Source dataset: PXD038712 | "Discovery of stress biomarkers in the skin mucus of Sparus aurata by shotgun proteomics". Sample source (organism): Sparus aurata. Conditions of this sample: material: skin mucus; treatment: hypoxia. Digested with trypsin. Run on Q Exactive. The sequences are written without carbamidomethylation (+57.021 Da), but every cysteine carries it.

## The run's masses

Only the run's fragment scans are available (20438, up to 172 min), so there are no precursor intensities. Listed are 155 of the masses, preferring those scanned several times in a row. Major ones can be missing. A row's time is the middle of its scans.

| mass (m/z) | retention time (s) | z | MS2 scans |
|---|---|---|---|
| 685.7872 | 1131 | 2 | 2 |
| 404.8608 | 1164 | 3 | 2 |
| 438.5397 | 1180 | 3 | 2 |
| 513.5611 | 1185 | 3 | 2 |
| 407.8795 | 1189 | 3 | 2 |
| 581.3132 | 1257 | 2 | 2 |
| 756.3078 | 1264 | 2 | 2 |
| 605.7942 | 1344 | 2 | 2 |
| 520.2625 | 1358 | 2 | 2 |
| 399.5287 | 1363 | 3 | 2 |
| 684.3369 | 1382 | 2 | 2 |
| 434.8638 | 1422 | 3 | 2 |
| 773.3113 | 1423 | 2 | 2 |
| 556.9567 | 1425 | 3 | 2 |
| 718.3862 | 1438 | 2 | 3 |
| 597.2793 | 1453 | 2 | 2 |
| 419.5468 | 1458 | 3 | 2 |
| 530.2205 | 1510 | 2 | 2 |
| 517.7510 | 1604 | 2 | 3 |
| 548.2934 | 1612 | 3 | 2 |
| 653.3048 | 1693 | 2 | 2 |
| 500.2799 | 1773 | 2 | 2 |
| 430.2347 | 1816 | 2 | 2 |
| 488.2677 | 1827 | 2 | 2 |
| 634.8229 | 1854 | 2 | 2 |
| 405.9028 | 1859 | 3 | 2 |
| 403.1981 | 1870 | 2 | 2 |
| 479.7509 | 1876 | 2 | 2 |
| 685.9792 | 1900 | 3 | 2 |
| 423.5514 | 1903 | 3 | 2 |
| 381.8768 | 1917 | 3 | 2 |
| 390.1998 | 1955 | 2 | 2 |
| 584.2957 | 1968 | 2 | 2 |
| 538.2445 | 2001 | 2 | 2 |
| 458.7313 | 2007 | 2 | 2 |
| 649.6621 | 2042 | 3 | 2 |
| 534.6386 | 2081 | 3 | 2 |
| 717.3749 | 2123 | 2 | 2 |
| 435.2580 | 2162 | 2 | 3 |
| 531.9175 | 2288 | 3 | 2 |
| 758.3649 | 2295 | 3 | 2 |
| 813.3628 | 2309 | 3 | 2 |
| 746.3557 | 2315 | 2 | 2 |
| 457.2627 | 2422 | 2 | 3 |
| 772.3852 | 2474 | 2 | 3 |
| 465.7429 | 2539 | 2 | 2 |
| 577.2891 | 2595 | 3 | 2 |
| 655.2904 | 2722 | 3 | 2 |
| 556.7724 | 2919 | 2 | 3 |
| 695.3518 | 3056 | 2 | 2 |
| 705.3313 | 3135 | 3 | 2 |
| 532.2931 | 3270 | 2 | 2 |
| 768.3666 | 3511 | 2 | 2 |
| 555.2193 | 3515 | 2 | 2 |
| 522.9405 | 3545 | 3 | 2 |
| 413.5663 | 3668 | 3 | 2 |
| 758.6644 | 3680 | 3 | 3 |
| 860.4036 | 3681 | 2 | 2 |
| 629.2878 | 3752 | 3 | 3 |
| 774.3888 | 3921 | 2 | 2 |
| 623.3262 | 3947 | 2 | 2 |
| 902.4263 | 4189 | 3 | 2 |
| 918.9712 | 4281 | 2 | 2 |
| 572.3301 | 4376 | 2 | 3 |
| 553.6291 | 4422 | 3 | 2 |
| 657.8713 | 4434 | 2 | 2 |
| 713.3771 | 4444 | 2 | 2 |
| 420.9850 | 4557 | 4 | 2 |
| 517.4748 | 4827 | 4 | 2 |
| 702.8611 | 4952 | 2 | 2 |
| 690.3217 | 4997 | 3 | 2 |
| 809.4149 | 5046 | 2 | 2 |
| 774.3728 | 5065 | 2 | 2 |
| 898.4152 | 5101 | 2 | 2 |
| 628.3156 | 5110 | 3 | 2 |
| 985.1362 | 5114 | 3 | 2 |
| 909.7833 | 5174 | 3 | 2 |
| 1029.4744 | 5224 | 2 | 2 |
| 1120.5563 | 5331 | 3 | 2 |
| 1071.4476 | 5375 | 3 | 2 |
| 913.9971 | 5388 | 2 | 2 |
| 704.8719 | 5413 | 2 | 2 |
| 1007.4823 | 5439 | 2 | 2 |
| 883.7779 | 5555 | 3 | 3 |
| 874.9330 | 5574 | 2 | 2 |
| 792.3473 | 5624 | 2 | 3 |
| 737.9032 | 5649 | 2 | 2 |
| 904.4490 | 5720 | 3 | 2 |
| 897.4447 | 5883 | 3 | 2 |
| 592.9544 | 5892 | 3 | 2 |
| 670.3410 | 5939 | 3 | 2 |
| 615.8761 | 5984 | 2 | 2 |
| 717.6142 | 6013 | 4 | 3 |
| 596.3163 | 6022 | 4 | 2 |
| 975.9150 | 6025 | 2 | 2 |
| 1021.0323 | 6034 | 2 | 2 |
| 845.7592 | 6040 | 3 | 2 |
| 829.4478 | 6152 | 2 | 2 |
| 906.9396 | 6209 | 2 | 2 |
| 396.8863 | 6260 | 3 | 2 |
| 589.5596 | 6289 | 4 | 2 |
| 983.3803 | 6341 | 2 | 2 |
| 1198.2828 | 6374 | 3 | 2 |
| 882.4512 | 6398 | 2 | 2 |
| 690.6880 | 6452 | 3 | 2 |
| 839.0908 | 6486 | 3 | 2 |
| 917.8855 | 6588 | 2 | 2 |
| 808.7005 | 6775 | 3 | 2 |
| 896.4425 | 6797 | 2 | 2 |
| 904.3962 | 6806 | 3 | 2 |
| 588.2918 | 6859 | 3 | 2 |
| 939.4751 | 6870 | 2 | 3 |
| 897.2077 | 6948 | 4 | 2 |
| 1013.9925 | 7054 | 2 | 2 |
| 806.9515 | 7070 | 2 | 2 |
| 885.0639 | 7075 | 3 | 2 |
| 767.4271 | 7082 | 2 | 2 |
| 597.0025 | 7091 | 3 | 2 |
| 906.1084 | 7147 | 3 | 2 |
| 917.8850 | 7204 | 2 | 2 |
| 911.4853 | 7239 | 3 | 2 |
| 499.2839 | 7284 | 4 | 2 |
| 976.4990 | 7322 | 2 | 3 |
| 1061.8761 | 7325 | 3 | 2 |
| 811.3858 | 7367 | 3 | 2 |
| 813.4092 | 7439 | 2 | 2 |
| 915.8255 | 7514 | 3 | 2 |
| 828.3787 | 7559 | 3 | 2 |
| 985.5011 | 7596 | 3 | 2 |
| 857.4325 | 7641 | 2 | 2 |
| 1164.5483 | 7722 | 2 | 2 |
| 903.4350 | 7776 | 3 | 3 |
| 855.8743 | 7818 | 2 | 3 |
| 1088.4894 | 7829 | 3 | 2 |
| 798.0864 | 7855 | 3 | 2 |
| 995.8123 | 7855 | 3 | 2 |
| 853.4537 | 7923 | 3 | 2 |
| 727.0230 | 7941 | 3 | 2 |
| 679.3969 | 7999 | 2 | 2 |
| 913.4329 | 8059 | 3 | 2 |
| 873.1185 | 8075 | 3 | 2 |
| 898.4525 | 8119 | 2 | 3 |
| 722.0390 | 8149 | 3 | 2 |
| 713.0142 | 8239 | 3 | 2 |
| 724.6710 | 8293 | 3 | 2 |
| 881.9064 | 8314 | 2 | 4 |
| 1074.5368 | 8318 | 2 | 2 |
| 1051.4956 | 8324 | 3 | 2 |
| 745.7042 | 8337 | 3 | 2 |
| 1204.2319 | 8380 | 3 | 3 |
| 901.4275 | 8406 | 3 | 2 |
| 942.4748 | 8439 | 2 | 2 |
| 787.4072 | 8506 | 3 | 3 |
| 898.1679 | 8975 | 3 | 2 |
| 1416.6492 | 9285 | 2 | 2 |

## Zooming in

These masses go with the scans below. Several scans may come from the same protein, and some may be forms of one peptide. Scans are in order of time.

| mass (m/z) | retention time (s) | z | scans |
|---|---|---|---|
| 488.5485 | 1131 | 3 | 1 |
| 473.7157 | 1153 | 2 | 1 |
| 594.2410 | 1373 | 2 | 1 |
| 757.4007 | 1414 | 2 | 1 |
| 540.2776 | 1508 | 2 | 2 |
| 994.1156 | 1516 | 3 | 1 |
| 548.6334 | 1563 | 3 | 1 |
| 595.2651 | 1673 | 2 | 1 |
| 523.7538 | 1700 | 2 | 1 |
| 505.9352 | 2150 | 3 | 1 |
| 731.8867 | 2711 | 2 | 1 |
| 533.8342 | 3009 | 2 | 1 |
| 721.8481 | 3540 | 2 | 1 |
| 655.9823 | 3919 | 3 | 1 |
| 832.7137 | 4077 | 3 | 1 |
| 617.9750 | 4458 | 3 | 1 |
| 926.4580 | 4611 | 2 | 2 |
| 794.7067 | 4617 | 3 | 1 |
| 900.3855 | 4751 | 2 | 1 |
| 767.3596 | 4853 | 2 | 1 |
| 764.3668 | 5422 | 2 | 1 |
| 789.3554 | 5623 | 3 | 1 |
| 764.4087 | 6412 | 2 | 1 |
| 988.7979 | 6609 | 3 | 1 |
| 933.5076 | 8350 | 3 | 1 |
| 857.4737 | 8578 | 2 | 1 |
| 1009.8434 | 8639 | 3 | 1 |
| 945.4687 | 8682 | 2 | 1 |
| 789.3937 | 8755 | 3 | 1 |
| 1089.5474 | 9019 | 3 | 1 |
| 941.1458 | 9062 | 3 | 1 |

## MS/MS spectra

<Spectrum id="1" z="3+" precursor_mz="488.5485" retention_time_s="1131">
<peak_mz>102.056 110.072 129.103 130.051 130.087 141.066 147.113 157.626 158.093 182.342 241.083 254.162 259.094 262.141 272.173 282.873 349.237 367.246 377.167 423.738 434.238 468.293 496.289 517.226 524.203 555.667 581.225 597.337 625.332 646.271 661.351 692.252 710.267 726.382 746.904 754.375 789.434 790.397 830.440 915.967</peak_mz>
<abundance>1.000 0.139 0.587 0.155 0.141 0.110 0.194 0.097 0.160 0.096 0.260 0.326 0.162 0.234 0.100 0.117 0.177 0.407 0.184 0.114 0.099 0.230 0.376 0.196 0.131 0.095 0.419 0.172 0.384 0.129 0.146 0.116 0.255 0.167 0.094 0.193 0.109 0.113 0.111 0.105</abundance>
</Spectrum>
Fragment assignments:
- 102.056: E immonium
- 129.103: y1-H2O+
- 130.087: y1-NH3+
- 147.113: y1+
- 241.083: internal-EE-H2O
- 254.162: b2+
- 259.094: internal-EE
- 262.141: y2+
- 349.237: b3-H2O+
- 367.246: b3+
- 377.167: y3+
- 468.293: a4+
- 496.289: b4+
- 517.226: y5-CH4SO+
- 524.203: y4+
- 581.225: y5+
- 597.337: a5+
- 625.332: b5+
- 646.271: y6-CH4SO+
- 692.252: y6-H2O+
- 710.267: y6+
- 726.382: a6+
- 754.375: b6+
Likeliest peptide: RPIEEEEGM(ox)DDK
Confidence: very high

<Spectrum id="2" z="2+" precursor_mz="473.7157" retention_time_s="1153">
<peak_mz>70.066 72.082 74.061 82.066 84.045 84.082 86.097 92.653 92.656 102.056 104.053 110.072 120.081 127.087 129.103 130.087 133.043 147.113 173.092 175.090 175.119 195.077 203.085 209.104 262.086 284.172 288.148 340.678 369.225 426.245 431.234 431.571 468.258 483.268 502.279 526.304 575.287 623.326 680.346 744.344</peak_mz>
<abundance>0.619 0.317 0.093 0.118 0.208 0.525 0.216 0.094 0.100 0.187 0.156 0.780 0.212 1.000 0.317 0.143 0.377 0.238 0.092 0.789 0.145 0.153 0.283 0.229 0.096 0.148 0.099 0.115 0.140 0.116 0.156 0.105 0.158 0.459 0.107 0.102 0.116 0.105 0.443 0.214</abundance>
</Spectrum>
Fragment assignments:
- 70.066: P immonium
- 104.053: M immonium
- 175.090: a2+
- 175.119: y1+
- 203.085: b2+
- 262.086: internal-GGM(ox)
- 369.225: y3+
- 426.245: y4+
- 483.268: y5+
- 623.326: y7-CH4SO+
- 680.346: y8-CH4SO+
- 744.344: y8+
Likeliest peptide: AMGGM(ox)GGPPR
Confidence: very high

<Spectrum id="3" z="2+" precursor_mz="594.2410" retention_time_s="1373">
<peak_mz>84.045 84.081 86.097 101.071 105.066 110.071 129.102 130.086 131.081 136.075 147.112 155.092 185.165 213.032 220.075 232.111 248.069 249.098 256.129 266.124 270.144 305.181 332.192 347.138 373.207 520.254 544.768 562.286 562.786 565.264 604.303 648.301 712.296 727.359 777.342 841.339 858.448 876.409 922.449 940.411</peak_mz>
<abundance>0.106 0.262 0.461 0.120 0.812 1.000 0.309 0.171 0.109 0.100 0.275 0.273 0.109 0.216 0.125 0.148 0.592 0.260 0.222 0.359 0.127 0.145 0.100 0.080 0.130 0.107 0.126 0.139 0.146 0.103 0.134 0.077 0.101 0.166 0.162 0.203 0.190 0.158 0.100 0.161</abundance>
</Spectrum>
Fragment assignments:
- 84.045: E-H2O immonium
- 84.081: K-NH3 immonium
- 129.102: y1-H2O+
- 130.086: y1-NH3+
- 147.112: y1+
- 220.075: a2+
- 248.069: b2+
- 305.181: y3+
- 347.138: b3+
- 565.264: y5+
- 648.301: y6-CH4SO+
- 712.296: y6+
- 777.342: y7-CH4SO+
- 841.339: y7+
- 876.409: y8-CH4SO+
- 940.411: y8+
Likeliest peptide: SCVEM(ox)MEGTK
Confidence: high

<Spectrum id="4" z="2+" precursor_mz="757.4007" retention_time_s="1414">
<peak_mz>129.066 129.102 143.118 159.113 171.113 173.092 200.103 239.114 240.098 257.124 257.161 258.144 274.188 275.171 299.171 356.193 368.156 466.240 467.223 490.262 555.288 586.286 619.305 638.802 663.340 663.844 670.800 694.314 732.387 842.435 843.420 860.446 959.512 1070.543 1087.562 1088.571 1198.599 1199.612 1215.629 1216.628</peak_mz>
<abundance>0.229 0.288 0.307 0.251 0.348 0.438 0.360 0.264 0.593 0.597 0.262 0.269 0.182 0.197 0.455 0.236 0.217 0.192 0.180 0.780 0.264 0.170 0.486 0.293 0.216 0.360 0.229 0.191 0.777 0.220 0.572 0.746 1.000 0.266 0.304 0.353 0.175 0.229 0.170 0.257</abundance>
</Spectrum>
Fragment assignments:
- 129.102: y1-H2O+
- 143.118: a2+
- 171.113: b2+
- 200.103: internal-AQ
- 257.124: internal-QQ
- 257.161: y2-H2O+
- 258.144: y2-NH3+
- 275.171: y2+
- 299.171: b3+
- 356.193: internal-QQV
- 490.262: y4+
- 555.288: b5+
- 619.305: y5+
- 663.340: y11-H2O++
- 732.387: y6+
- 842.435: y7-H2O+
- 843.420: y7-NH3+
- 860.446: y7+
- 959.512: y8+
- 1070.543: y9-NH3+
- 1087.562: y9+
- 1088.571: y9+ isotope
- 1198.599: y10-NH3+
- 1199.612: y10-NH3+ isotope
- 1215.629: y10+
Likeliest peptide: VAQQQVQLESQQK
Confidence: very high

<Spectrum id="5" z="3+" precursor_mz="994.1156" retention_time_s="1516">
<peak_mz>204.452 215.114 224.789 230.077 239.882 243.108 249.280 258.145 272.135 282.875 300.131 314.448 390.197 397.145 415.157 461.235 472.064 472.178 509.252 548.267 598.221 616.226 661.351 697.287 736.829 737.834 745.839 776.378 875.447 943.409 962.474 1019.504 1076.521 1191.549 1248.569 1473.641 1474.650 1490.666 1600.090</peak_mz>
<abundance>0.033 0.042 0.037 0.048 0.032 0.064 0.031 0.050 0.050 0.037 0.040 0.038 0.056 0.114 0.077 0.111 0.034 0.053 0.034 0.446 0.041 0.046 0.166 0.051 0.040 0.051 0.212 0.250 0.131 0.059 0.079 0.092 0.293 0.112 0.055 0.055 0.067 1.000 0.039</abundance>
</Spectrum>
Fragment assignments:
- 258.145: b2+
- 300.131: internal-GNQ
- 736.829: b12-H2O++
- 745.839: b12++
- 1473.641: b12-NH3+
- 1474.650: b12-NH3+ isotope
- 1490.666: b12+
Likeliest peptide: KENEKVGFFNCHGM(ox)GGNQVFSYTADK
Confidence: low
Not ruled out: DNYEMNGYCGDYNIDRIIISYHVR (very low)

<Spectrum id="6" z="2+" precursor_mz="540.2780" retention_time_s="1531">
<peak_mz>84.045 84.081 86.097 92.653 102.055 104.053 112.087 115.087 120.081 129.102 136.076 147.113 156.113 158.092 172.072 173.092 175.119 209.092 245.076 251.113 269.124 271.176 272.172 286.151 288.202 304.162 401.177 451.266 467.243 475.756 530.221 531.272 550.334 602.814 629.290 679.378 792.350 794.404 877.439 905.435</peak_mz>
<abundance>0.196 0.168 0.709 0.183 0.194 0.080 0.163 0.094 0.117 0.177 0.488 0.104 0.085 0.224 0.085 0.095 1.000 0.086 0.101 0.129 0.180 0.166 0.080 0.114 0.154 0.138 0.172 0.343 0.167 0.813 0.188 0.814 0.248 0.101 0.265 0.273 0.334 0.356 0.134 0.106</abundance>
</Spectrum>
Fragment assignments:
- 84.045: E-H2O immonium
- 86.097: L/I immonium
- 102.055: a1+
- 112.087: R-NH3 immonium
- 136.076: Y immonium
- 158.092: y1-NH3+
- 175.119: y1+
- 245.076: internal-DE
- 269.124: b2-NH3+
- 271.176: y2-NH3+
- 286.151: b2+
- 288.202: y2+
- 401.177: b3+
- 451.266: y3+
- 467.243: y7-NH3++
- 475.756: y7++
- 530.221: b4+
- 531.272: parent-H2O++
- 550.334: y4+
- 629.290: b5+
- 679.378: y5+
- 792.350: b6+
- 794.404: y6+
- 877.439: a7+
- 905.435: b7+
Likeliest peptide: ERDEVYLR
Confidence: very high

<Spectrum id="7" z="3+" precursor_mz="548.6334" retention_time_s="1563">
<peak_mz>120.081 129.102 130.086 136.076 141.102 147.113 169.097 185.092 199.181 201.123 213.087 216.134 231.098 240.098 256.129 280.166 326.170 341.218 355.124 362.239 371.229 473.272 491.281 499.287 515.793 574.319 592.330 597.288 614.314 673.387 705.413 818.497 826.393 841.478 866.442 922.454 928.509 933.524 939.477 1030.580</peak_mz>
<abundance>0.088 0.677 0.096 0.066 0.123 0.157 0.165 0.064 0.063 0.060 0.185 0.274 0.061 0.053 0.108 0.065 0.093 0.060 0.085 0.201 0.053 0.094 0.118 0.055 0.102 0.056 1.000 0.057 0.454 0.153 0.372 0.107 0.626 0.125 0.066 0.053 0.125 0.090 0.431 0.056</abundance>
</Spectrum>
Fragment assignments:
- 129.102: y1-H2O+
- 130.086: y1-NH3+
- 147.113: y1+
- 185.092: internal-DP-CO
- 213.087: internal-DP
- 216.134: internal-SK
- 231.098: internal-TE
- 326.170: internal-PDL
- 362.239: y3+
- 371.229: b3+
- 473.272: y4-H2O+
- 491.281: y4+
- 499.287: b4+
- 515.793: y9++
- 574.319: y5-H2O+
- 592.330: y5+
- 597.288: b5-NH3+
- 614.314: b5+
- 705.413: y6+
- 818.497: y7+
- 826.393: b7+
- 922.454: b8-NH3+
- 933.524: y8+
- 939.477: b8+
- 1030.580: y9+
Likeliest peptide: KIEQDPDLITESKK
Confidence: very high

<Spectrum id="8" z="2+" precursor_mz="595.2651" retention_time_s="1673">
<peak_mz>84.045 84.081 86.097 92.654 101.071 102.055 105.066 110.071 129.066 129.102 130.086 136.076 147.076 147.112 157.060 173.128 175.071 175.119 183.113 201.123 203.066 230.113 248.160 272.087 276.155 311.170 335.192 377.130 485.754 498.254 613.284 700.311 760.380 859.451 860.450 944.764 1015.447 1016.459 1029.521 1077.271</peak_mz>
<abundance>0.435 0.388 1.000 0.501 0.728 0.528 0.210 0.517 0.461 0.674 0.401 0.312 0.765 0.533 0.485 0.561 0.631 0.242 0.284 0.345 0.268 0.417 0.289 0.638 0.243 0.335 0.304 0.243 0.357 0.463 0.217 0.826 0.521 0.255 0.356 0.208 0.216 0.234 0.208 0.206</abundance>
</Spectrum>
Fragment assignments:
- 84.081: K-NH3 immonium
- 86.097: L/I immonium
- 129.102: y1-H2O+
- 130.086: y1-NH3+
- 136.076: Y immonium
- 147.076: a2+
- 147.112: y1+
- 157.060: b2-H2O+
- 173.128: internal-SL-CO
- 175.071: b2+
- 183.113: internal-SL-H2O
- 201.123: internal-SL
- 203.066: internal-SD
- 248.160: y2+
- 272.087: b3-H2O+
- 335.192: y3+
- 377.130: b4+
- 498.254: y4+
- 613.284: y5+
- 700.311: y6+
- 1015.447: y9+
- 1016.459: y9+ isotope
Likeliest peptide: SSDSLSDYSTK
Confidence: very high

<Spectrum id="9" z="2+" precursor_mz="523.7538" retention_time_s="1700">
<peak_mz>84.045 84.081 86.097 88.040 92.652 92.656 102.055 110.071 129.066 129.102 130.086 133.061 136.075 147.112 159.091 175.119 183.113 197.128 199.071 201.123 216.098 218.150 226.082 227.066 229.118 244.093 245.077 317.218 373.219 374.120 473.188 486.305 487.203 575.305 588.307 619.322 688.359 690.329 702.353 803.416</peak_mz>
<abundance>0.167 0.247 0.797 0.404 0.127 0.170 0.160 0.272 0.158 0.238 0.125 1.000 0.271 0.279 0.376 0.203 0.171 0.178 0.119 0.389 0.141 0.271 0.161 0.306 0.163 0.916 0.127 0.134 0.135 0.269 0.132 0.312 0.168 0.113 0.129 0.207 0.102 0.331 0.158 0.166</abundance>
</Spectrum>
Fragment assignments:
- 84.045: E-H2O immonium
- 84.081: K-NH3 immonium
- 86.097: L/I immonium
- 88.040: a1+
- 102.055: E immonium
- 129.102: y1-H2O+
- 130.086: y1-NH3+
- 147.112: y1+
- 201.123: y2-NH3+
- 216.098: a2+
- 218.150: y2+
- 226.082: b2-H2O+
- 227.066: b2-NH3+
- 229.118: internal-ID
- 244.093: b2+
- 245.077: internal-DE
- 317.218: y3+
- 374.120: internal-DEE
- 473.188: internal-DEEV
- 487.203: internal-IDEE
- 575.305: y5+
- 690.329: y6+
- 803.416: y7+
Likeliest peptide: DQIDEEVAK
Confidence: very high

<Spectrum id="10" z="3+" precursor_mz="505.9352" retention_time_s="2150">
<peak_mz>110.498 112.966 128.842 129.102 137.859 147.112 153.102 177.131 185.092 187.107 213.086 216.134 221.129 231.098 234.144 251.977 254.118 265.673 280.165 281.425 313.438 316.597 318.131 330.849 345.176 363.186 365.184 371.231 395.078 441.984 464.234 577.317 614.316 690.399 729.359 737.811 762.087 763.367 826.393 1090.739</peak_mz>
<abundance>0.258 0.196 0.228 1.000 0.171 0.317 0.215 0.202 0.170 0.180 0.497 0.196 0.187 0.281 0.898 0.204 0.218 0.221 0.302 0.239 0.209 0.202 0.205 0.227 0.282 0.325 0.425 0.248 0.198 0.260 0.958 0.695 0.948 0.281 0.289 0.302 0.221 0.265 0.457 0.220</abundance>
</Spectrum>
Relative to scan 7, the neutral mass is about 128.09 Da lighter. The peaks in common include scan 7's b3+, b5+, b7+ and y1+. Moved by the same mass: scan 7's y3+ to 234.144 (y2+ here), y4+ to 363.186 (y3+ here), y5+ to 464.234 (y4+ here), y6+ to 577.317 (y5+ here), y7+ to 690.399 (y6+ here).
Fragment assignments:
- 129.102: y1-H2O+
- 147.112: y1+
- 185.092: internal-DP-CO
- 213.086: internal-DP
- 216.134: y2-H2O+
- 231.098: internal-TE
- 234.144: y2+
- 318.131: internal-TES
- 345.176: y3-H2O+
- 363.186: y3+
- 371.231: b3+
- 464.234: y4+
- 577.317: y5+
- 614.316: b5+
- 690.399: y6+
- 826.393: b7+
Likeliest peptide: KIEQDPDLITESK
Confidence: very high

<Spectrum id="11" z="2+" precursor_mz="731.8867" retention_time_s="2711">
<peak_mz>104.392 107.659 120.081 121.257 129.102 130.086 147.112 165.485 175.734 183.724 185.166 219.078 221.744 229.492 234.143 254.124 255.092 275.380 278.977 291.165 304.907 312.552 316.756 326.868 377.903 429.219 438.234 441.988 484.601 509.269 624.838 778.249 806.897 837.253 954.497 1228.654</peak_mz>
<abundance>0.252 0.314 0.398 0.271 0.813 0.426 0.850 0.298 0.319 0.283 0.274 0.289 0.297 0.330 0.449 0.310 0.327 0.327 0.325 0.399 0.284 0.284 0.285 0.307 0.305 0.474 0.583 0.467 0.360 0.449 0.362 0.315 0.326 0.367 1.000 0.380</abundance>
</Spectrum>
Fragment assignments:
- 120.081: F immonium
- 129.102: y1-H2O+
- 130.086: y1-NH3+
- 147.112: y1+
- 234.143: y2+
- 291.165: y3+
- 429.219: b4+
- 438.234: y4+
- 509.269: y5+
- 954.497: b9+
Likeliest peptide: TGNRVPITDAFGSK
Confidence: high

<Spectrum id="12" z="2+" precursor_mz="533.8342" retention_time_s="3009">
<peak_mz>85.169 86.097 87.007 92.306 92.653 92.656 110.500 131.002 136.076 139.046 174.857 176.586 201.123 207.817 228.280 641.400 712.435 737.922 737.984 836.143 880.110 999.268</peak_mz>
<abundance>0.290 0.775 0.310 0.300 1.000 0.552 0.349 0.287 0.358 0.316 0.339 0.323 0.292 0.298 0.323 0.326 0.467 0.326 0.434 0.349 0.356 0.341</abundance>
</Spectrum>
Fragment assignments:
- 86.097: L/I immonium
- 641.400: y6+
- 712.435: y7+
Likeliest peptide: AAVIAPQGIVK
Confidence: low

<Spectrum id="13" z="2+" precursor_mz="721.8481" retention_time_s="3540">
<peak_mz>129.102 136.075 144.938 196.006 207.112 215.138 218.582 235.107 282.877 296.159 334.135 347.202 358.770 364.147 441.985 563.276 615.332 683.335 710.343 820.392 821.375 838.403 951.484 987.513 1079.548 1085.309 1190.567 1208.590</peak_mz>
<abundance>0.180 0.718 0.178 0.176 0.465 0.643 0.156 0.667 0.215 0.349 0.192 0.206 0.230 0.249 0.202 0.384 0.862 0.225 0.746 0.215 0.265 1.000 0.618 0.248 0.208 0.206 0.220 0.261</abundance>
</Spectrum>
Fragment assignments:
- 136.075: Y immonium
- 207.112: a2+
- 235.107: b2+
- 347.202: y3+
- 364.147: b3+
- 563.276: y5+
- 710.343: y6+
- 820.392: y7-H2O+
- 821.375: y7-NH3+
- 838.403: y7+
- 951.484: y8+
- 1079.548: y9+
- 1190.567: y10-H2O+
- 1208.590: y10+
Likeliest peptide: AYEQIQFSEATR
Confidence: very high

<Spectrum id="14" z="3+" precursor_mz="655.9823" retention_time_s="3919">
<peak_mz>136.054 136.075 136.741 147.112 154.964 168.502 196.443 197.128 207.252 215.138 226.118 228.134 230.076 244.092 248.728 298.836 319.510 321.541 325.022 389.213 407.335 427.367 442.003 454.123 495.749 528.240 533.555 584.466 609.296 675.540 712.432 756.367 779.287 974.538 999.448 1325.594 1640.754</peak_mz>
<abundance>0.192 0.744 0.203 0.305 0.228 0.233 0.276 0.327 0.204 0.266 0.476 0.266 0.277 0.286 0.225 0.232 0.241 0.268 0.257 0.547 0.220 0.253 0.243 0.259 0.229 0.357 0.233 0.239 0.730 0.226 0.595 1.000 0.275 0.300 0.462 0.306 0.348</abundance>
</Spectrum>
Fragment assignments:
- 136.075: Y immonium
- 147.112: y1+
- 228.134: b3+
- 230.076: internal-GGD
- 389.213: y4+
- 609.296: y6+
- 756.367: y7+
- 999.448: y9+
- 1325.594: y12+
Likeliest peptide: IGGDGVAAPQTNEFGYGGQK
Confidence: high

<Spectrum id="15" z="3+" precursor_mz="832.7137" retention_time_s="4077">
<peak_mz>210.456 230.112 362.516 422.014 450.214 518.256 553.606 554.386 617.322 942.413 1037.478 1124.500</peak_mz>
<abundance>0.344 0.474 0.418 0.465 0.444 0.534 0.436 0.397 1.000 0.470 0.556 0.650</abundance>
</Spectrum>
Fragment assignments:
- 230.112: b2+
- 450.214: y4+
- 1037.478: y10+
- 1124.500: y11+
Likeliest peptide: TQSQDDLSAPSELSGSTDNLSESK
Confidence: low

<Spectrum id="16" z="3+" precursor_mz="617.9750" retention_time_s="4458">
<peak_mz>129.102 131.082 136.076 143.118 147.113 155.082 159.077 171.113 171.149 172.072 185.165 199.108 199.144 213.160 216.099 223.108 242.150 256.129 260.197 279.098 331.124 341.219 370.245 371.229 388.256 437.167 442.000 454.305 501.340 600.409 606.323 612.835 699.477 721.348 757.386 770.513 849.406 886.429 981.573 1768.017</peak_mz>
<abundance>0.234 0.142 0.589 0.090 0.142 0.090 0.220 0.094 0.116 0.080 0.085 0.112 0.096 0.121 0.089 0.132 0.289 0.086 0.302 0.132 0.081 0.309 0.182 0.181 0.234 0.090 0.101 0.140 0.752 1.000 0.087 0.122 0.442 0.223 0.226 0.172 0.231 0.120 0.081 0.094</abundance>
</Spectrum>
Fragment assignments:
- 129.102: y1-H2O+
- 131.082: a2+
- 136.076: Y immonium
- 143.118: internal-AV-CO
- 147.113: y1+
- 159.077: b2+
- 171.113: internal-AV
- 171.149: internal-VV-CO
- 172.072: internal-GN
- 185.165: internal-VL-CO
- 199.144: internal-VV
- 213.160: internal-VL
- 216.099: internal-TN
- 242.150: internal-LQ
- 260.197: y2+
- 279.098: internal-YD
- 331.124: internal-DTN
- 341.219: internal-VLQ
- 370.245: y3-H2O+
- 371.229: y3-NH3+
- 388.256: y3+
- 437.167: b4+
- 454.305: internal-VLQL
- 501.340: y4+
- 600.409: y5+
- 699.477: y6+
- 757.386: y15-NH3++
- 770.513: y7+
- 981.573: y10-NH3+
Likeliest peptide: ASYDTNDSGGNAVVLQLK
Confidence: very high

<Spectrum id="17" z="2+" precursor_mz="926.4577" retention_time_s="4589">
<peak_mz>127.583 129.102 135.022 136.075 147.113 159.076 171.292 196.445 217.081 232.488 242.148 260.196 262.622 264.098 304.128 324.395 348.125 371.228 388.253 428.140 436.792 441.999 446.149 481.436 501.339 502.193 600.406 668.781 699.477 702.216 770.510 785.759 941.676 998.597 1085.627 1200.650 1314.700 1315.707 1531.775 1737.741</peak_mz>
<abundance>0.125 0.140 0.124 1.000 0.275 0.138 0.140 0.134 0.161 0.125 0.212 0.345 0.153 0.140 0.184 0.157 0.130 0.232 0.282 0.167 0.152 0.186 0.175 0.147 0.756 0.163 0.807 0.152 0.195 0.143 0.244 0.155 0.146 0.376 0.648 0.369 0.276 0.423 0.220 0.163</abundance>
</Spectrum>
The same neutral mass as scan 16, in a different charge state, but 2 min later. The peaks in common include that scan's b2+, y1+, y2+, y3+, y4+, y5+, y6+ and y7+.
Fragment assignments:
- 129.102: y1-H2O+
- 136.075: Y immonium
- 147.113: y1+
- 159.076: b2+
- 217.081: internal-DT
- 242.148: internal-LQ
- 260.196: y2+
- 304.128: b3-H2O+
- 371.228: y3-NH3+
- 388.253: y3+
- 446.149: internal-DTND
- 501.339: y4+
- 600.406: y5+
- 699.477: y6+
- 770.510: y7+
- 998.597: y10+
- 1085.627: y11+
- 1200.650: y12+
- 1314.700: y13+
- 1315.707: y13+ isotope
Likeliest peptide: ASYDTNDSGGNAVVLQLK
Confidence: very high

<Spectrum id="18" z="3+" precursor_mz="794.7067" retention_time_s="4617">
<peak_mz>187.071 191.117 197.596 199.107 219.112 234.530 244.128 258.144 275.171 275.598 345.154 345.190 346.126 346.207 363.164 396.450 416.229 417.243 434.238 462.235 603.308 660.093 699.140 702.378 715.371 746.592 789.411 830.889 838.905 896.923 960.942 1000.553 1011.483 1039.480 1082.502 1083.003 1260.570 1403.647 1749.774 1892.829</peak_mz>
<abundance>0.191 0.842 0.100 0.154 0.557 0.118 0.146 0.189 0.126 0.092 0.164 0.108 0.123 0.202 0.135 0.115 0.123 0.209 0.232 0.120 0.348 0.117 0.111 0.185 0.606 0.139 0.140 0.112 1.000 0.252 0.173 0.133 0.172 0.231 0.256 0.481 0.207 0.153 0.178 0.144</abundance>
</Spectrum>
Fragment assignments:
- 187.071: internal-GE
- 191.117: a2+
- 219.112: b2+
- 244.128: internal-SGV
- 258.144: y2-NH3+
- 275.171: y2+
- 345.154: b4-H2O+
- 346.207: y3+
- 363.164: b4+
- 417.243: y4+
- 434.238: a5+
- 462.235: b5+
- 603.308: y6+
- 702.378: y7+
- 789.411: y8+
- 838.905: y15++
- 960.942: y17++
- 1082.502: y20++
- 1083.003: y20++ isotope
Likeliest peptide: AFSGVEDPMTRECLSVGEAAQK
Confidence: high

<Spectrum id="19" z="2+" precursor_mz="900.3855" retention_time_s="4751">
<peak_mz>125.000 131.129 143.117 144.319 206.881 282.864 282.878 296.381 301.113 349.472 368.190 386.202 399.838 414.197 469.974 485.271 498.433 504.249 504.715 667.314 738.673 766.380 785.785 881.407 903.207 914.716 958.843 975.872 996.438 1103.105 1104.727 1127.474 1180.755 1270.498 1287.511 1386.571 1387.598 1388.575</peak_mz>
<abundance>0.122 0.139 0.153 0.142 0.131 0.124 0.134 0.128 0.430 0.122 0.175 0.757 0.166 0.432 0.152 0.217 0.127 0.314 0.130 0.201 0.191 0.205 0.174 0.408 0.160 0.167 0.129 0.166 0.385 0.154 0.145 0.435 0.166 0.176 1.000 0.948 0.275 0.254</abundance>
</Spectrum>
Fragment assignments:
- 301.113: b4+
- 386.202: a5+
- 414.197: b5+
- 504.249: y5+
- 667.314: y6+
- 766.380: y7+
- 881.407: y8+
- 996.438: y9+
- 1127.474: y10+
- 1287.511: y11+
- 1386.571: y12+
Likeliest peptide: AGDGIVCMDDVYGGTNR
Confidence: very high

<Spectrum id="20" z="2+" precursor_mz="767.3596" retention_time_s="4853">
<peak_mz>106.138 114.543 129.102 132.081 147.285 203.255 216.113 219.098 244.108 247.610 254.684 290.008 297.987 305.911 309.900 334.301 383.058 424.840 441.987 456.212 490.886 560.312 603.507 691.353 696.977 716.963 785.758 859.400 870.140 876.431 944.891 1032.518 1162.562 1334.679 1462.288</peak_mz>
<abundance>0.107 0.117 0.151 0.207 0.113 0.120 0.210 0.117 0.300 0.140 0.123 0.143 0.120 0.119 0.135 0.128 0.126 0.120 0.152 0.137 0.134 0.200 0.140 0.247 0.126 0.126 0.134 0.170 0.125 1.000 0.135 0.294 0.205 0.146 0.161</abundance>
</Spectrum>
Fragment assignments:
- 216.113: a2+
- 244.108: b2+
- 560.312: y5+
- 691.353: y6+
- 859.400: y8-NH3+
- 876.431: y8+
- 1032.518: y10+
Likeliest peptide: GWEEGVGQMSLGQR
Confidence: high

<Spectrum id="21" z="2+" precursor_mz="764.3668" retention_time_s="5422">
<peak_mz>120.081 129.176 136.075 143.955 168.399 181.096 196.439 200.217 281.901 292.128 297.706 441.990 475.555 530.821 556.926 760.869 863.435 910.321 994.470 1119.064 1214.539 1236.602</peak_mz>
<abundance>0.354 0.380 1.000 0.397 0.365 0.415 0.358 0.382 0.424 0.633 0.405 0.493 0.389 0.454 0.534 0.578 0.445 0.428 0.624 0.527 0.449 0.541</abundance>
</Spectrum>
Fragment assignments:
- 120.081: F immonium
- 136.075: Y immonium
- 292.128: b2+
- 863.435: y7+
- 994.470: y8+
- 1236.602: y10+
Likeliest peptide: YQEIMNNLEFAR
Confidence: high

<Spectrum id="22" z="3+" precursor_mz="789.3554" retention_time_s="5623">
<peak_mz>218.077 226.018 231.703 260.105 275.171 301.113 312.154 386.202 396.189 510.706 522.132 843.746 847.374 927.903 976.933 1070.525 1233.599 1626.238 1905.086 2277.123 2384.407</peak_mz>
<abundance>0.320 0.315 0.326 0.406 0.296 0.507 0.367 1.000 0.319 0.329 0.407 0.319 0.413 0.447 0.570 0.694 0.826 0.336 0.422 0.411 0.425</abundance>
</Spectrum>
Against scan 19, this peptide measures about 566.29 Da heavier. The peaks in common include scan 19's b4+. Moved by the same mass: scan 19's y5+ to 1070.525 (y9+ here), y6+ to 1233.599 (y10+ here).
Fragment assignments:
- 275.171: y2+
- 301.113: b4+
- 396.189: b5-H2O+
- 522.132: internal-CMDD
- 976.933: y16++
- 1070.525: y9+
- 1233.599: y10+
Likeliest peptide: AGDGIVCMDDVYGGTNRYFQK
Confidence: high

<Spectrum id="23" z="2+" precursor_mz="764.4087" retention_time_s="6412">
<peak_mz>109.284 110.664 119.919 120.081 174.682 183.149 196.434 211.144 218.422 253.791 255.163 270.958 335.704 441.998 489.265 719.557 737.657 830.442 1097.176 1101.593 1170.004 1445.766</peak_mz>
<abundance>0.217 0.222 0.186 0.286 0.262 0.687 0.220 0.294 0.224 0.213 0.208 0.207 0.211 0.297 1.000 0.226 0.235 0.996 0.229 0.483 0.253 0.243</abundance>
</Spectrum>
Fragment assignments:
- 489.265: y5+
- 830.442: y8+
- 1101.593: y11+
Likeliest peptide: TDPLTGLPMLPASSK
Confidence: low

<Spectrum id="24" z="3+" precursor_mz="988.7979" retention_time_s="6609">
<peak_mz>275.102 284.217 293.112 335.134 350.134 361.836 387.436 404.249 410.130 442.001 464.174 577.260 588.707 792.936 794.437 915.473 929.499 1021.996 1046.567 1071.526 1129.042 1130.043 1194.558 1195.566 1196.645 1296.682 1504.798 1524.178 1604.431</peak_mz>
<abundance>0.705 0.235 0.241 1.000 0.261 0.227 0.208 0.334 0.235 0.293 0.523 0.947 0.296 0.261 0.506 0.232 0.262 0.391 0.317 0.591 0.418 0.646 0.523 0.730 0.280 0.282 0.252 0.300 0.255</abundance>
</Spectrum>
Fragment assignments:
- 275.102: b2-H2O+
- 293.112: b2+
- 335.134: internal-YGN
- 350.134: b3+
- 404.249: y4+
- 464.174: b4+
- 577.260: b5+
- 794.437: y8+
- 1021.996: y21++
- 1071.526: y22++
- 1129.042: y23++
- 1194.558: y24++
- 1296.682: y13+
Likeliest peptide: (ac)-SYGNIMDVETTGASAETAKSDGLGYTGVK
Confidence: high

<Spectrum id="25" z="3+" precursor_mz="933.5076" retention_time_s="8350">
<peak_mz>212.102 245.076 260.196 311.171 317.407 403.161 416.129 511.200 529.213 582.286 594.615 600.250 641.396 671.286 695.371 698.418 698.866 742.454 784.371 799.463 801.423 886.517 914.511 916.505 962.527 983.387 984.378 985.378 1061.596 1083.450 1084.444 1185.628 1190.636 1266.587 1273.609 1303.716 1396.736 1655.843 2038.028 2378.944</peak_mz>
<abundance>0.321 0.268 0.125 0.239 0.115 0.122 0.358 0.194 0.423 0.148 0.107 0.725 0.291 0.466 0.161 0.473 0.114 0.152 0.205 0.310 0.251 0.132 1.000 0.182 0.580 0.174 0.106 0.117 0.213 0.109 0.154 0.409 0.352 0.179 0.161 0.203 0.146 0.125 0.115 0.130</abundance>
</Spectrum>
Fragment assignments:
- 212.102: internal-PN
- 260.196: y2+
- 311.171: internal-PNV
- 582.286: internal-PSSPNV
- 641.396: y6+
- 698.418: y7+
- 698.866: b13++
- 799.463: y8+
- 801.423: b7+
- 886.517: a8+
- 914.511: b8+
- 962.527: y9+
- 1061.596: y10+
- 1185.628: b11+
- 1190.636: y11+
- 1303.716: y12+
Likeliest peptide: ADRIITMLPSSPNVIEVYTGPNGILK
Confidence: high

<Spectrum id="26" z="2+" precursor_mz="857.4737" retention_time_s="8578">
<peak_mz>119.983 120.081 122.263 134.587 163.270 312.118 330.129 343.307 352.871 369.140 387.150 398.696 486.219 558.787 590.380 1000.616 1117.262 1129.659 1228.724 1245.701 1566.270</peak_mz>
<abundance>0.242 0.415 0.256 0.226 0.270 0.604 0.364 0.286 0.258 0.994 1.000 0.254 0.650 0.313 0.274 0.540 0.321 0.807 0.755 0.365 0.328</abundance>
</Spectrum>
Fragment assignments:
- 312.118: b3-H2O+
- 330.129: b3+
- 369.140: b4-H2O+
- 387.150: b4+
- 486.219: b5+
- 1000.616: y8+
- 1129.659: y9+
- 1228.724: y10+
Likeliest peptide: (ac)-ADTGVVETLLQRIEK
Confidence: high

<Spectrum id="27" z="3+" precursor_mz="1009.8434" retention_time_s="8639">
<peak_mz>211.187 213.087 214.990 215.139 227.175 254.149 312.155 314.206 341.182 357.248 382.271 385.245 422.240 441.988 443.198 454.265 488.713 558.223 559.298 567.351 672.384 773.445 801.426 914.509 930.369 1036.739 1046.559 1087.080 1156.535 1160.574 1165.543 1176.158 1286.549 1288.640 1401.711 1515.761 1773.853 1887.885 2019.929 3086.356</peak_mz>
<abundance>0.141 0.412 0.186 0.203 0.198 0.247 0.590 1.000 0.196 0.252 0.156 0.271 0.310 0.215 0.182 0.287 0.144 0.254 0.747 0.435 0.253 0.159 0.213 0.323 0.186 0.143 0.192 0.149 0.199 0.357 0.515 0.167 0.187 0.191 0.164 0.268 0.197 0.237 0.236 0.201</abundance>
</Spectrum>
Fragment assignments:
- 213.087: internal-PD
- 215.139: internal-LT
- 227.175: internal-LL
- 312.155: internal-PDV
- 314.206: b3+
- 385.245: internal-LLTG
- 422.240: y3+
- 443.198: internal-PDVM
- 558.223: internal-PDVMD
- 559.298: y4+
- 567.351: b6-H2O+
- 672.384: y5+
- 801.426: y6+
- 914.509: y7+
- 1156.535: y19-H2O++
- 1160.574: y9+
- 1165.543: y19++
- 1288.640: y10+
- 1401.711: y11+
- 1515.761: y12+
- 1887.885: y15+
Likeliest peptide: TVLLTGIPDVMDQENLQDMLEIHFQK
Confidence: high

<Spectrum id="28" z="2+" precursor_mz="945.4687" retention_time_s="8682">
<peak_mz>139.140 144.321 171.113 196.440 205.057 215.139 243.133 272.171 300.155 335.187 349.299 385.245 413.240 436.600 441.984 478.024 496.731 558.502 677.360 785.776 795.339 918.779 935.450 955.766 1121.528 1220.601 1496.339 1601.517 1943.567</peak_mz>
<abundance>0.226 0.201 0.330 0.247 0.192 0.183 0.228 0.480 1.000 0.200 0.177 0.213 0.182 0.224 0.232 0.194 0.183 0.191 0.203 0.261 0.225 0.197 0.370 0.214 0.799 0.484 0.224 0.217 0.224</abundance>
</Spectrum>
Fragment assignments:
- 171.113: b2+
- 215.139: internal-EI-CO
- 243.133: internal-EI
- 300.155: b3+
- 385.245: a4+
- 413.240: b4+
- 677.360: y6+
- 935.450: y8+
- 1121.528: y9+
- 1220.601: y10+
Likeliest peptide: LGEIQEVWEELNATMK
Confidence: high

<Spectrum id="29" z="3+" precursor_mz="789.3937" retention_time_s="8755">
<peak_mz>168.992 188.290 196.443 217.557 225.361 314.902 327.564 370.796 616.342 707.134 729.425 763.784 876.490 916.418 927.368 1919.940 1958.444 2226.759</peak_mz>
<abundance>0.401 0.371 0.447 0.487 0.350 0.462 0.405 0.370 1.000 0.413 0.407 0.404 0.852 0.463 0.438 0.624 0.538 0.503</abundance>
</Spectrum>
Fragment assignments:
- 616.342: y6+
- 729.425: y7+
- 876.490: y8+
- 916.418: b9+
- 1919.940: y18-NH3+
Likeliest peptide: VAMQDATAQMAMLQFISSGLPR
Confidence: low

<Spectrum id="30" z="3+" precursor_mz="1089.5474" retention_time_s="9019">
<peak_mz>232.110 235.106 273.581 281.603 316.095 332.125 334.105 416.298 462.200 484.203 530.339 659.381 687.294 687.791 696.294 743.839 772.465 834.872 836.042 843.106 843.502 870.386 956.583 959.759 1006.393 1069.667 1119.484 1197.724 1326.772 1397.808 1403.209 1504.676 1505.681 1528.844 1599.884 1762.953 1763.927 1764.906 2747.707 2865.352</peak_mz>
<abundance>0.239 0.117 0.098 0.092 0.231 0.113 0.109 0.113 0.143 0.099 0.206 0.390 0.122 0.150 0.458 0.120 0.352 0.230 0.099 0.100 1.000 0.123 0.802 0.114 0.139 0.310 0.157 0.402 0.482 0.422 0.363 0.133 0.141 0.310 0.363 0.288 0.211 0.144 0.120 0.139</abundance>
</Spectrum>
Fragment assignments:
- 235.106: internal-YA
- 332.125: internal-MAE
- 416.298: y3+
- 530.339: y4+
- 659.381: y5+
- 687.294: b13-H2O++
- 687.791: b13-NH3++
- 743.839: b14-H2O++
- 772.465: y6+
- 843.502: y7+
- 956.583: y8+
- 1069.667: y9+
- 1119.484: b10+
- 1197.724: y10+
- 1326.772: y11+
- 1397.808: y12+
- 1504.676: b14+
- 1505.681: b14+ isotope
- 1528.844: y13+
- 1599.884: y14+
- 1762.953: y15+
Likeliest peptide: (ac)-STSKPNM(ox)SDLGQSLYAMAEQLIALENRLK
Confidence: very high

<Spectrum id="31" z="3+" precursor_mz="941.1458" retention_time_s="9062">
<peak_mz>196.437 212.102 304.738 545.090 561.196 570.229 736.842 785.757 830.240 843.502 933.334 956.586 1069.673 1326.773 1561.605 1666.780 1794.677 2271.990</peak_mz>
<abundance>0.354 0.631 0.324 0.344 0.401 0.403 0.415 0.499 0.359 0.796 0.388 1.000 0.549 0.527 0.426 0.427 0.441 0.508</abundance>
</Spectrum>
Compared with scan 30, this peptide measures about 445.20 Da lighter. Shared peaks include that scan's y7+, y8+, y9+ and y11+.
Fragment assignments:
- 212.102: b2+
- 561.196: b5+
- 843.502: y7+
- 956.586: y8+
- 1069.673: y9+
- 1326.773: y11+
Likeliest peptide: PNM(ox)SDLGQSLYAMAEQLIALENRLK
Confidence: high

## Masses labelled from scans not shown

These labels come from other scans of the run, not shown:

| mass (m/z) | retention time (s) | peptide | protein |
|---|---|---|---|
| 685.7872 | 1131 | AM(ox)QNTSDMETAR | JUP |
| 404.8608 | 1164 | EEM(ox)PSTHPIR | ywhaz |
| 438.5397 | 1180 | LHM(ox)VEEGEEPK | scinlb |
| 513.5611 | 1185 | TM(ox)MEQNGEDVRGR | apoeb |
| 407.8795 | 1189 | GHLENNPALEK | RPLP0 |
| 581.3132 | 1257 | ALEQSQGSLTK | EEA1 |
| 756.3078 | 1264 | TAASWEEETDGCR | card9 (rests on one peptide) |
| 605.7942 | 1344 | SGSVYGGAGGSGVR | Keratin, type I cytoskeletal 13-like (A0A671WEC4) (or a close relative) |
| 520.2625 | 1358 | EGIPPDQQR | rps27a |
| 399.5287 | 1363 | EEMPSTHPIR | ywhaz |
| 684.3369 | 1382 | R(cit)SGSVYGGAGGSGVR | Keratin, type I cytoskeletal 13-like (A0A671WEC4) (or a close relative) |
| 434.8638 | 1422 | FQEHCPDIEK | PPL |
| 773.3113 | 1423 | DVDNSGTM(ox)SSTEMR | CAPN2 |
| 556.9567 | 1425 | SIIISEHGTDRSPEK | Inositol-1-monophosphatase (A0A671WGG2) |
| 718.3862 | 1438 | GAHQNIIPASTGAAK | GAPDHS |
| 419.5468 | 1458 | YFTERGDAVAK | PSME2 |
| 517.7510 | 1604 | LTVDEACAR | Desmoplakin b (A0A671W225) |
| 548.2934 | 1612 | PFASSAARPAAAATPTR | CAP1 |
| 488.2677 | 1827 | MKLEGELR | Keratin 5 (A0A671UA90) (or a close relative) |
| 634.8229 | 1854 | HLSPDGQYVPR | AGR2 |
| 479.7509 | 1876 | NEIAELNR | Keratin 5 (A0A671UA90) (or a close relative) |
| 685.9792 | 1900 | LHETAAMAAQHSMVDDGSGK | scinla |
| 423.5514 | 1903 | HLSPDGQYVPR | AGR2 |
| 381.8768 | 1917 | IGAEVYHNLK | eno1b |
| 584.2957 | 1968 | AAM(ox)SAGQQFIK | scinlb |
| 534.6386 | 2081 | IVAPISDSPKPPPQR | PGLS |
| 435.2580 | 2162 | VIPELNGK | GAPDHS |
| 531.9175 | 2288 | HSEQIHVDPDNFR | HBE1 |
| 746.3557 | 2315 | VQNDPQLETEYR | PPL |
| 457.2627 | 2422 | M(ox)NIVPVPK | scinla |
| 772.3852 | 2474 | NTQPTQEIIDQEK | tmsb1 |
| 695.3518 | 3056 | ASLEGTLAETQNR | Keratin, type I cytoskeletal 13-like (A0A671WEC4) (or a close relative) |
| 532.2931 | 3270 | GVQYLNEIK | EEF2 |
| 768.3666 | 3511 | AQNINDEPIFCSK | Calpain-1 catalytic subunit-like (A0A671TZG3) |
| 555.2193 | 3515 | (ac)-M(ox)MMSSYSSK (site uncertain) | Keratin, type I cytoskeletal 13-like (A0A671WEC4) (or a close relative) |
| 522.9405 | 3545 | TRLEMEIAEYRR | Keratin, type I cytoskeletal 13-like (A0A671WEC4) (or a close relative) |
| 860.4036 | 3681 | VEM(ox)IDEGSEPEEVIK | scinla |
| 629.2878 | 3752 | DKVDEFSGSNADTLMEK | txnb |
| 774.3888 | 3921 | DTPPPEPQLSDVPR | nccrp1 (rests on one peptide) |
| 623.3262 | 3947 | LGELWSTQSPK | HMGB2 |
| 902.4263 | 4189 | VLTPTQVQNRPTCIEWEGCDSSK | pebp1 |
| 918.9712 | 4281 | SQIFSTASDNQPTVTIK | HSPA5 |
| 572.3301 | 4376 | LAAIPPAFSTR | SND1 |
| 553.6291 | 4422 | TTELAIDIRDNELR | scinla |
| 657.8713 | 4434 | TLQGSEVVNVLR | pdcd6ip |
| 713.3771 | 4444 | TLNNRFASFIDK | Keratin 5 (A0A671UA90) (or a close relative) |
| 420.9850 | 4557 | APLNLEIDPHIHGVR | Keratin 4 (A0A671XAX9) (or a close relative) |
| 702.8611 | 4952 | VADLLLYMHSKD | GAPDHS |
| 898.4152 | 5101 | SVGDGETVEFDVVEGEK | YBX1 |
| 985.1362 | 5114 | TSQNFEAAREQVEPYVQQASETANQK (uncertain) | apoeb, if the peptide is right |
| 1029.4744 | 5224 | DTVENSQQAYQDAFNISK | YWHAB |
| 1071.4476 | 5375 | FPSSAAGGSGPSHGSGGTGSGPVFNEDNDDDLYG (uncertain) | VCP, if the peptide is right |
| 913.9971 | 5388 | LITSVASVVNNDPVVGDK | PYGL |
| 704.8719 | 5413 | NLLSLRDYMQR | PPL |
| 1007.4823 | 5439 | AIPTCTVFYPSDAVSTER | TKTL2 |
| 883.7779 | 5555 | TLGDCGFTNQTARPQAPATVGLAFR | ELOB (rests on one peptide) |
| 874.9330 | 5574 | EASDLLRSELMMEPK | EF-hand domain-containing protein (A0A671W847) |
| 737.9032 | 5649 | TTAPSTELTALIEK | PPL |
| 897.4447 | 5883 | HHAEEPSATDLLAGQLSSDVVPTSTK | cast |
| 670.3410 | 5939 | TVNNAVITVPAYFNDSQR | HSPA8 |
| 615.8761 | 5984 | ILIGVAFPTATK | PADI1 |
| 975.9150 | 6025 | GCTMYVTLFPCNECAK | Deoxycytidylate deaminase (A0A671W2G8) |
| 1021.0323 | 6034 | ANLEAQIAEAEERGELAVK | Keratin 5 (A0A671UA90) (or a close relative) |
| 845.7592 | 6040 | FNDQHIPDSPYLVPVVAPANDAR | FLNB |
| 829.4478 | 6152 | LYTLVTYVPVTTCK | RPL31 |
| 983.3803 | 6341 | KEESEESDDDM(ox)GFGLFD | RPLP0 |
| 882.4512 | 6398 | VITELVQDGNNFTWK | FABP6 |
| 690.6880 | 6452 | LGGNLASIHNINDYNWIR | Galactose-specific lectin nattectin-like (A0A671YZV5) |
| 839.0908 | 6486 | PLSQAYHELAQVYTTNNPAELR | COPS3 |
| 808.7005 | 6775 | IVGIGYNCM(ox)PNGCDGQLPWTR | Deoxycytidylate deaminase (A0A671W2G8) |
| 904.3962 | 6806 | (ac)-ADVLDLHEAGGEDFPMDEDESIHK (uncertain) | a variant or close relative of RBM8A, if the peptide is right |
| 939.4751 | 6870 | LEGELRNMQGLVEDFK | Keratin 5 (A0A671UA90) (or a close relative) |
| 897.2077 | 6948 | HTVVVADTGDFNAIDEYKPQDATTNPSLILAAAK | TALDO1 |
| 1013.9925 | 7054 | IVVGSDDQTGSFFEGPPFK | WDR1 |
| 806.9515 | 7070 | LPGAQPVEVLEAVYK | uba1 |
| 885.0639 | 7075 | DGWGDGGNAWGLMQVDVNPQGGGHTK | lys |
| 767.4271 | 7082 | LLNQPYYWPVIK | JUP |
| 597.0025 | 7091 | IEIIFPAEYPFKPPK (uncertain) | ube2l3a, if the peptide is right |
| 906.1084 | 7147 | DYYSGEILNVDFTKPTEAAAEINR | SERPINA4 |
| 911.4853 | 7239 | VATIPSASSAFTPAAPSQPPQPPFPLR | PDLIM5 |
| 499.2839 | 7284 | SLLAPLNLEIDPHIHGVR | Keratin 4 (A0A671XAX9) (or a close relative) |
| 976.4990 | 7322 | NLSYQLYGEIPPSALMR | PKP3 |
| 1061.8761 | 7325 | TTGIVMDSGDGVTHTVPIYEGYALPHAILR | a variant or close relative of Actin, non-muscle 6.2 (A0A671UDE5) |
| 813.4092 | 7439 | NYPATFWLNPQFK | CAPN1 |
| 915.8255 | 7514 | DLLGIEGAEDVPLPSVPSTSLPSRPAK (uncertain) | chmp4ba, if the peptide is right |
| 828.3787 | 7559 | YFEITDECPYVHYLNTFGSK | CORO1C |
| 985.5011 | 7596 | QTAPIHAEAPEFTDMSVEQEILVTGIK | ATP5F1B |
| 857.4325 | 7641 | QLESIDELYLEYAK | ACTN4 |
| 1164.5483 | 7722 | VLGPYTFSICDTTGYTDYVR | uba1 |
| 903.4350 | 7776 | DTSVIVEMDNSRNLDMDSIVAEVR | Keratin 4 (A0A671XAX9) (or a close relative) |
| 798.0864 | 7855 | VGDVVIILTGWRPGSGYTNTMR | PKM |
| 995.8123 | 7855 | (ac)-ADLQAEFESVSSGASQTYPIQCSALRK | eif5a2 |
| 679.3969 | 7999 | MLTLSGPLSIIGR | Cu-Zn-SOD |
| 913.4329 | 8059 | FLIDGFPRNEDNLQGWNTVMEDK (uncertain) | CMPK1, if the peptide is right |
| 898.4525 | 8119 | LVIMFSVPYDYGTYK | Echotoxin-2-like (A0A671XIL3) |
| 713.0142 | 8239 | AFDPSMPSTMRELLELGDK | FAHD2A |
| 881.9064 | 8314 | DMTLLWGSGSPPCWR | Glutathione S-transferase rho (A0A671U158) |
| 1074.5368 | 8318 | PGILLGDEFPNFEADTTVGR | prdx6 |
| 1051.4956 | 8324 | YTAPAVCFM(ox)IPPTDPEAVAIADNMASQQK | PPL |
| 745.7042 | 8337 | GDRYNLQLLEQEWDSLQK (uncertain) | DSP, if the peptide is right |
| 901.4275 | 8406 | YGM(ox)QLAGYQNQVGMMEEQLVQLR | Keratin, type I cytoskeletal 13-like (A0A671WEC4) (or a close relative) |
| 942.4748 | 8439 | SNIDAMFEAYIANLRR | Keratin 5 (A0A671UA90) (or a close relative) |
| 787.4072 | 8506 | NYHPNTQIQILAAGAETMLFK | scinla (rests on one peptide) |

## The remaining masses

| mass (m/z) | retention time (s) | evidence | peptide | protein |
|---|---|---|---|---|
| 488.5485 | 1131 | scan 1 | RPIEEEEGM(ox)DDK | ILF3 |
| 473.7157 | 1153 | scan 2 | AMGGM(ox)GGPPR | FUBP1 |
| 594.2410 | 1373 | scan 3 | SCVEM(ox)MEGTK | B30.2/SPRY domain-containing protein (A0A671Y2X0) |
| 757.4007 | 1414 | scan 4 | VAQQQVQLESQQK | evpla |
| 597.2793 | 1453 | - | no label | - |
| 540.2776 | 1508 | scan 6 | ERDEVYLR | Complement C1q-like protein 4 (A0A671VUY3) |
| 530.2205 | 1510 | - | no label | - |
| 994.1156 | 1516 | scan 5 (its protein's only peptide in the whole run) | KENEKVGFFNCHGM(ox)GGNQVFSYTADK (only a guess) | GALNT13, if the peptide is right (rests on one peptide) |
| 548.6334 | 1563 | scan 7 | KIEQDPDLITESKK | evpla |
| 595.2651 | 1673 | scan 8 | SSDSLSDYSTK | apol1 |
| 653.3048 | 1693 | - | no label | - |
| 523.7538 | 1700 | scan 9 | DQIDEEVAK | HARS1 |
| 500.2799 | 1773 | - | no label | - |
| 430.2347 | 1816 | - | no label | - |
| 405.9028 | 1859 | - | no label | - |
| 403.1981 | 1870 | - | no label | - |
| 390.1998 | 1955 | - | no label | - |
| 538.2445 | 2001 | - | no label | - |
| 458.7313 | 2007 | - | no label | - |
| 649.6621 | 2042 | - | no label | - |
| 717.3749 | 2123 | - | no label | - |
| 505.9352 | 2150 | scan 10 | KIEQDPDLITESK | evpla |
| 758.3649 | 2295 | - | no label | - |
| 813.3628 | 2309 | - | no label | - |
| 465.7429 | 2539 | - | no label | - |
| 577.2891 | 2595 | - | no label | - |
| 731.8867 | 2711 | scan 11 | TGNRVPITDAFGSK | evpla |
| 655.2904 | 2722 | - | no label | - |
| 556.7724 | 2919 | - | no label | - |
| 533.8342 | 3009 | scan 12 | AAVIAPQGIVK (uncertain) | GOLM2, if the peptide is right |
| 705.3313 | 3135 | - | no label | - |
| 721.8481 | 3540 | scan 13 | AYEQIQFSEATR | PSMD8 |
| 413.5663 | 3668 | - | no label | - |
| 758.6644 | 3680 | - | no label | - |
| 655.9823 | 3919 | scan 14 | IGGDGVAAPQTNEFGYGGQK | FUBP1 |
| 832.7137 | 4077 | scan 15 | TQSQDDLSAPSELSGSTDNLSESK (uncertain) | apol1, if the peptide is right |
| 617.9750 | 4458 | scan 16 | ASYDTNDSGGNAVVLQLK | a variant or close relative of Complement C1q-like protein 4 (A0A671VUY3) |
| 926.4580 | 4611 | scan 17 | ASYDTNDSGGNAVVLQLK | a variant or close relative of Complement C1q-like protein 4 (A0A671VUY3) |
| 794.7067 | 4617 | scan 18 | AFSGVEDPMTRECLSVGEAAQK | evpla |
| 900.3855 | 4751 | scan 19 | AGDGIVCMDDVYGGTNR | CTH |
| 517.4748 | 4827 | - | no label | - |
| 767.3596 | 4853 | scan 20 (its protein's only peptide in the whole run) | GWEEGVGQMSLGQR | FKBP1B (rests on one peptide) |
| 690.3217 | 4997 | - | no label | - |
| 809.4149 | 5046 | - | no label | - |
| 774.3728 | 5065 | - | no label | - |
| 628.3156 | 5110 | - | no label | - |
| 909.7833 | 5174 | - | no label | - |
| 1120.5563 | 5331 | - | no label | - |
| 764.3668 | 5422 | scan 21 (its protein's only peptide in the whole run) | YQEIMNNLEFAR | CAPRIN1 (rests on one peptide) |
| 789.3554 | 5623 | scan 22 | AGDGIVCMDDVYGGTNRYFQK | CTH |
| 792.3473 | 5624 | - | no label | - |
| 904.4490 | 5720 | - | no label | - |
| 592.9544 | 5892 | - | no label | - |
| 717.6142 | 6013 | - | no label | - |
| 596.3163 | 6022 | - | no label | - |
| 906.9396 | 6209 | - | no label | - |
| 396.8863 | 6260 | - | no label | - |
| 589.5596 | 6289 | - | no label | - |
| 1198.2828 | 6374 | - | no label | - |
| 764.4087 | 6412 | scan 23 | TDPLTGLPMLPASSK (uncertain) | evpla, if the peptide is right |
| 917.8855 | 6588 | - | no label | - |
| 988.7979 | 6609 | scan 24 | (ac)-SYGNIMDVETTGASAETAKSDGLGYTGVK | lys |
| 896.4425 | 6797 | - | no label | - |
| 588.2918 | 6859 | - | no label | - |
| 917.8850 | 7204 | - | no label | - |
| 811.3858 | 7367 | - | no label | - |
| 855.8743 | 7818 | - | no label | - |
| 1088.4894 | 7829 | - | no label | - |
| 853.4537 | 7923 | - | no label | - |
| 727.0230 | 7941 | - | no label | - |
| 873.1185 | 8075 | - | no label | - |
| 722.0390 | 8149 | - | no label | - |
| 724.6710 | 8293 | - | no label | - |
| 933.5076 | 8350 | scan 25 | ADRIITMLPSSPNVIEVYTGPNGILK | HIBADH |
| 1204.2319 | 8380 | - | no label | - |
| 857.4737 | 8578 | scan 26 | (ac)-ADTGVVETLLQRIEK | FARSA |
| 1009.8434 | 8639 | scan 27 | TVLLTGIPDVMDQENLQDMLEIHFQK | IFI35 |
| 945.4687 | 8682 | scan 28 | LGEIQEVWEELNATMK | SPTBN2 |
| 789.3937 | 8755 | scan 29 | VAMQDATAQMAMLQFISSGLPR (uncertain) | ACO2, if the peptide is right |
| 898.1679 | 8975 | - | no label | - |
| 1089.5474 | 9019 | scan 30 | (ac)-STSKPNM(ox)SDLGQSLYAMAEQLIALENRLK | Complement C1q-like protein 4 (A0A671VUY3) |
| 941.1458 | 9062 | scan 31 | PNM(ox)SDLGQSLYAMAEQLIALENRLK | Complement C1q-like protein 4 (A0A671VUY3) |
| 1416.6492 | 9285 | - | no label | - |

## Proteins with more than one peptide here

- Scans 2 and 14: 2 peptides of Far upstream element (FUSE) binding protein 1 (FUBP1, A0A671VBD4). These scans cover residues 36-55 and 88-97 of its 679 residues.
- Scans 4, 7, 10, 11 and 18: 5 peptides of Envoplakin a (evpla, A0A671YGU6). These scans cover residues 870-882, 1114-1127, 1861-1882 and 1908-1921 of its 1991 residues. Scan 23 may belong here too.
- Scans 6, 16, 17, 30 and 31: 4 peptides of Complement C1q-like protein 4 (LOC115589657, A0A671VUY3) or of its close relatives.
- Scans 19 and 22: 2 peptides of Cystathionine gamma-lyase (CTH, A0A671Z3I2). These scans cover residues 109-129 of its 461 residues.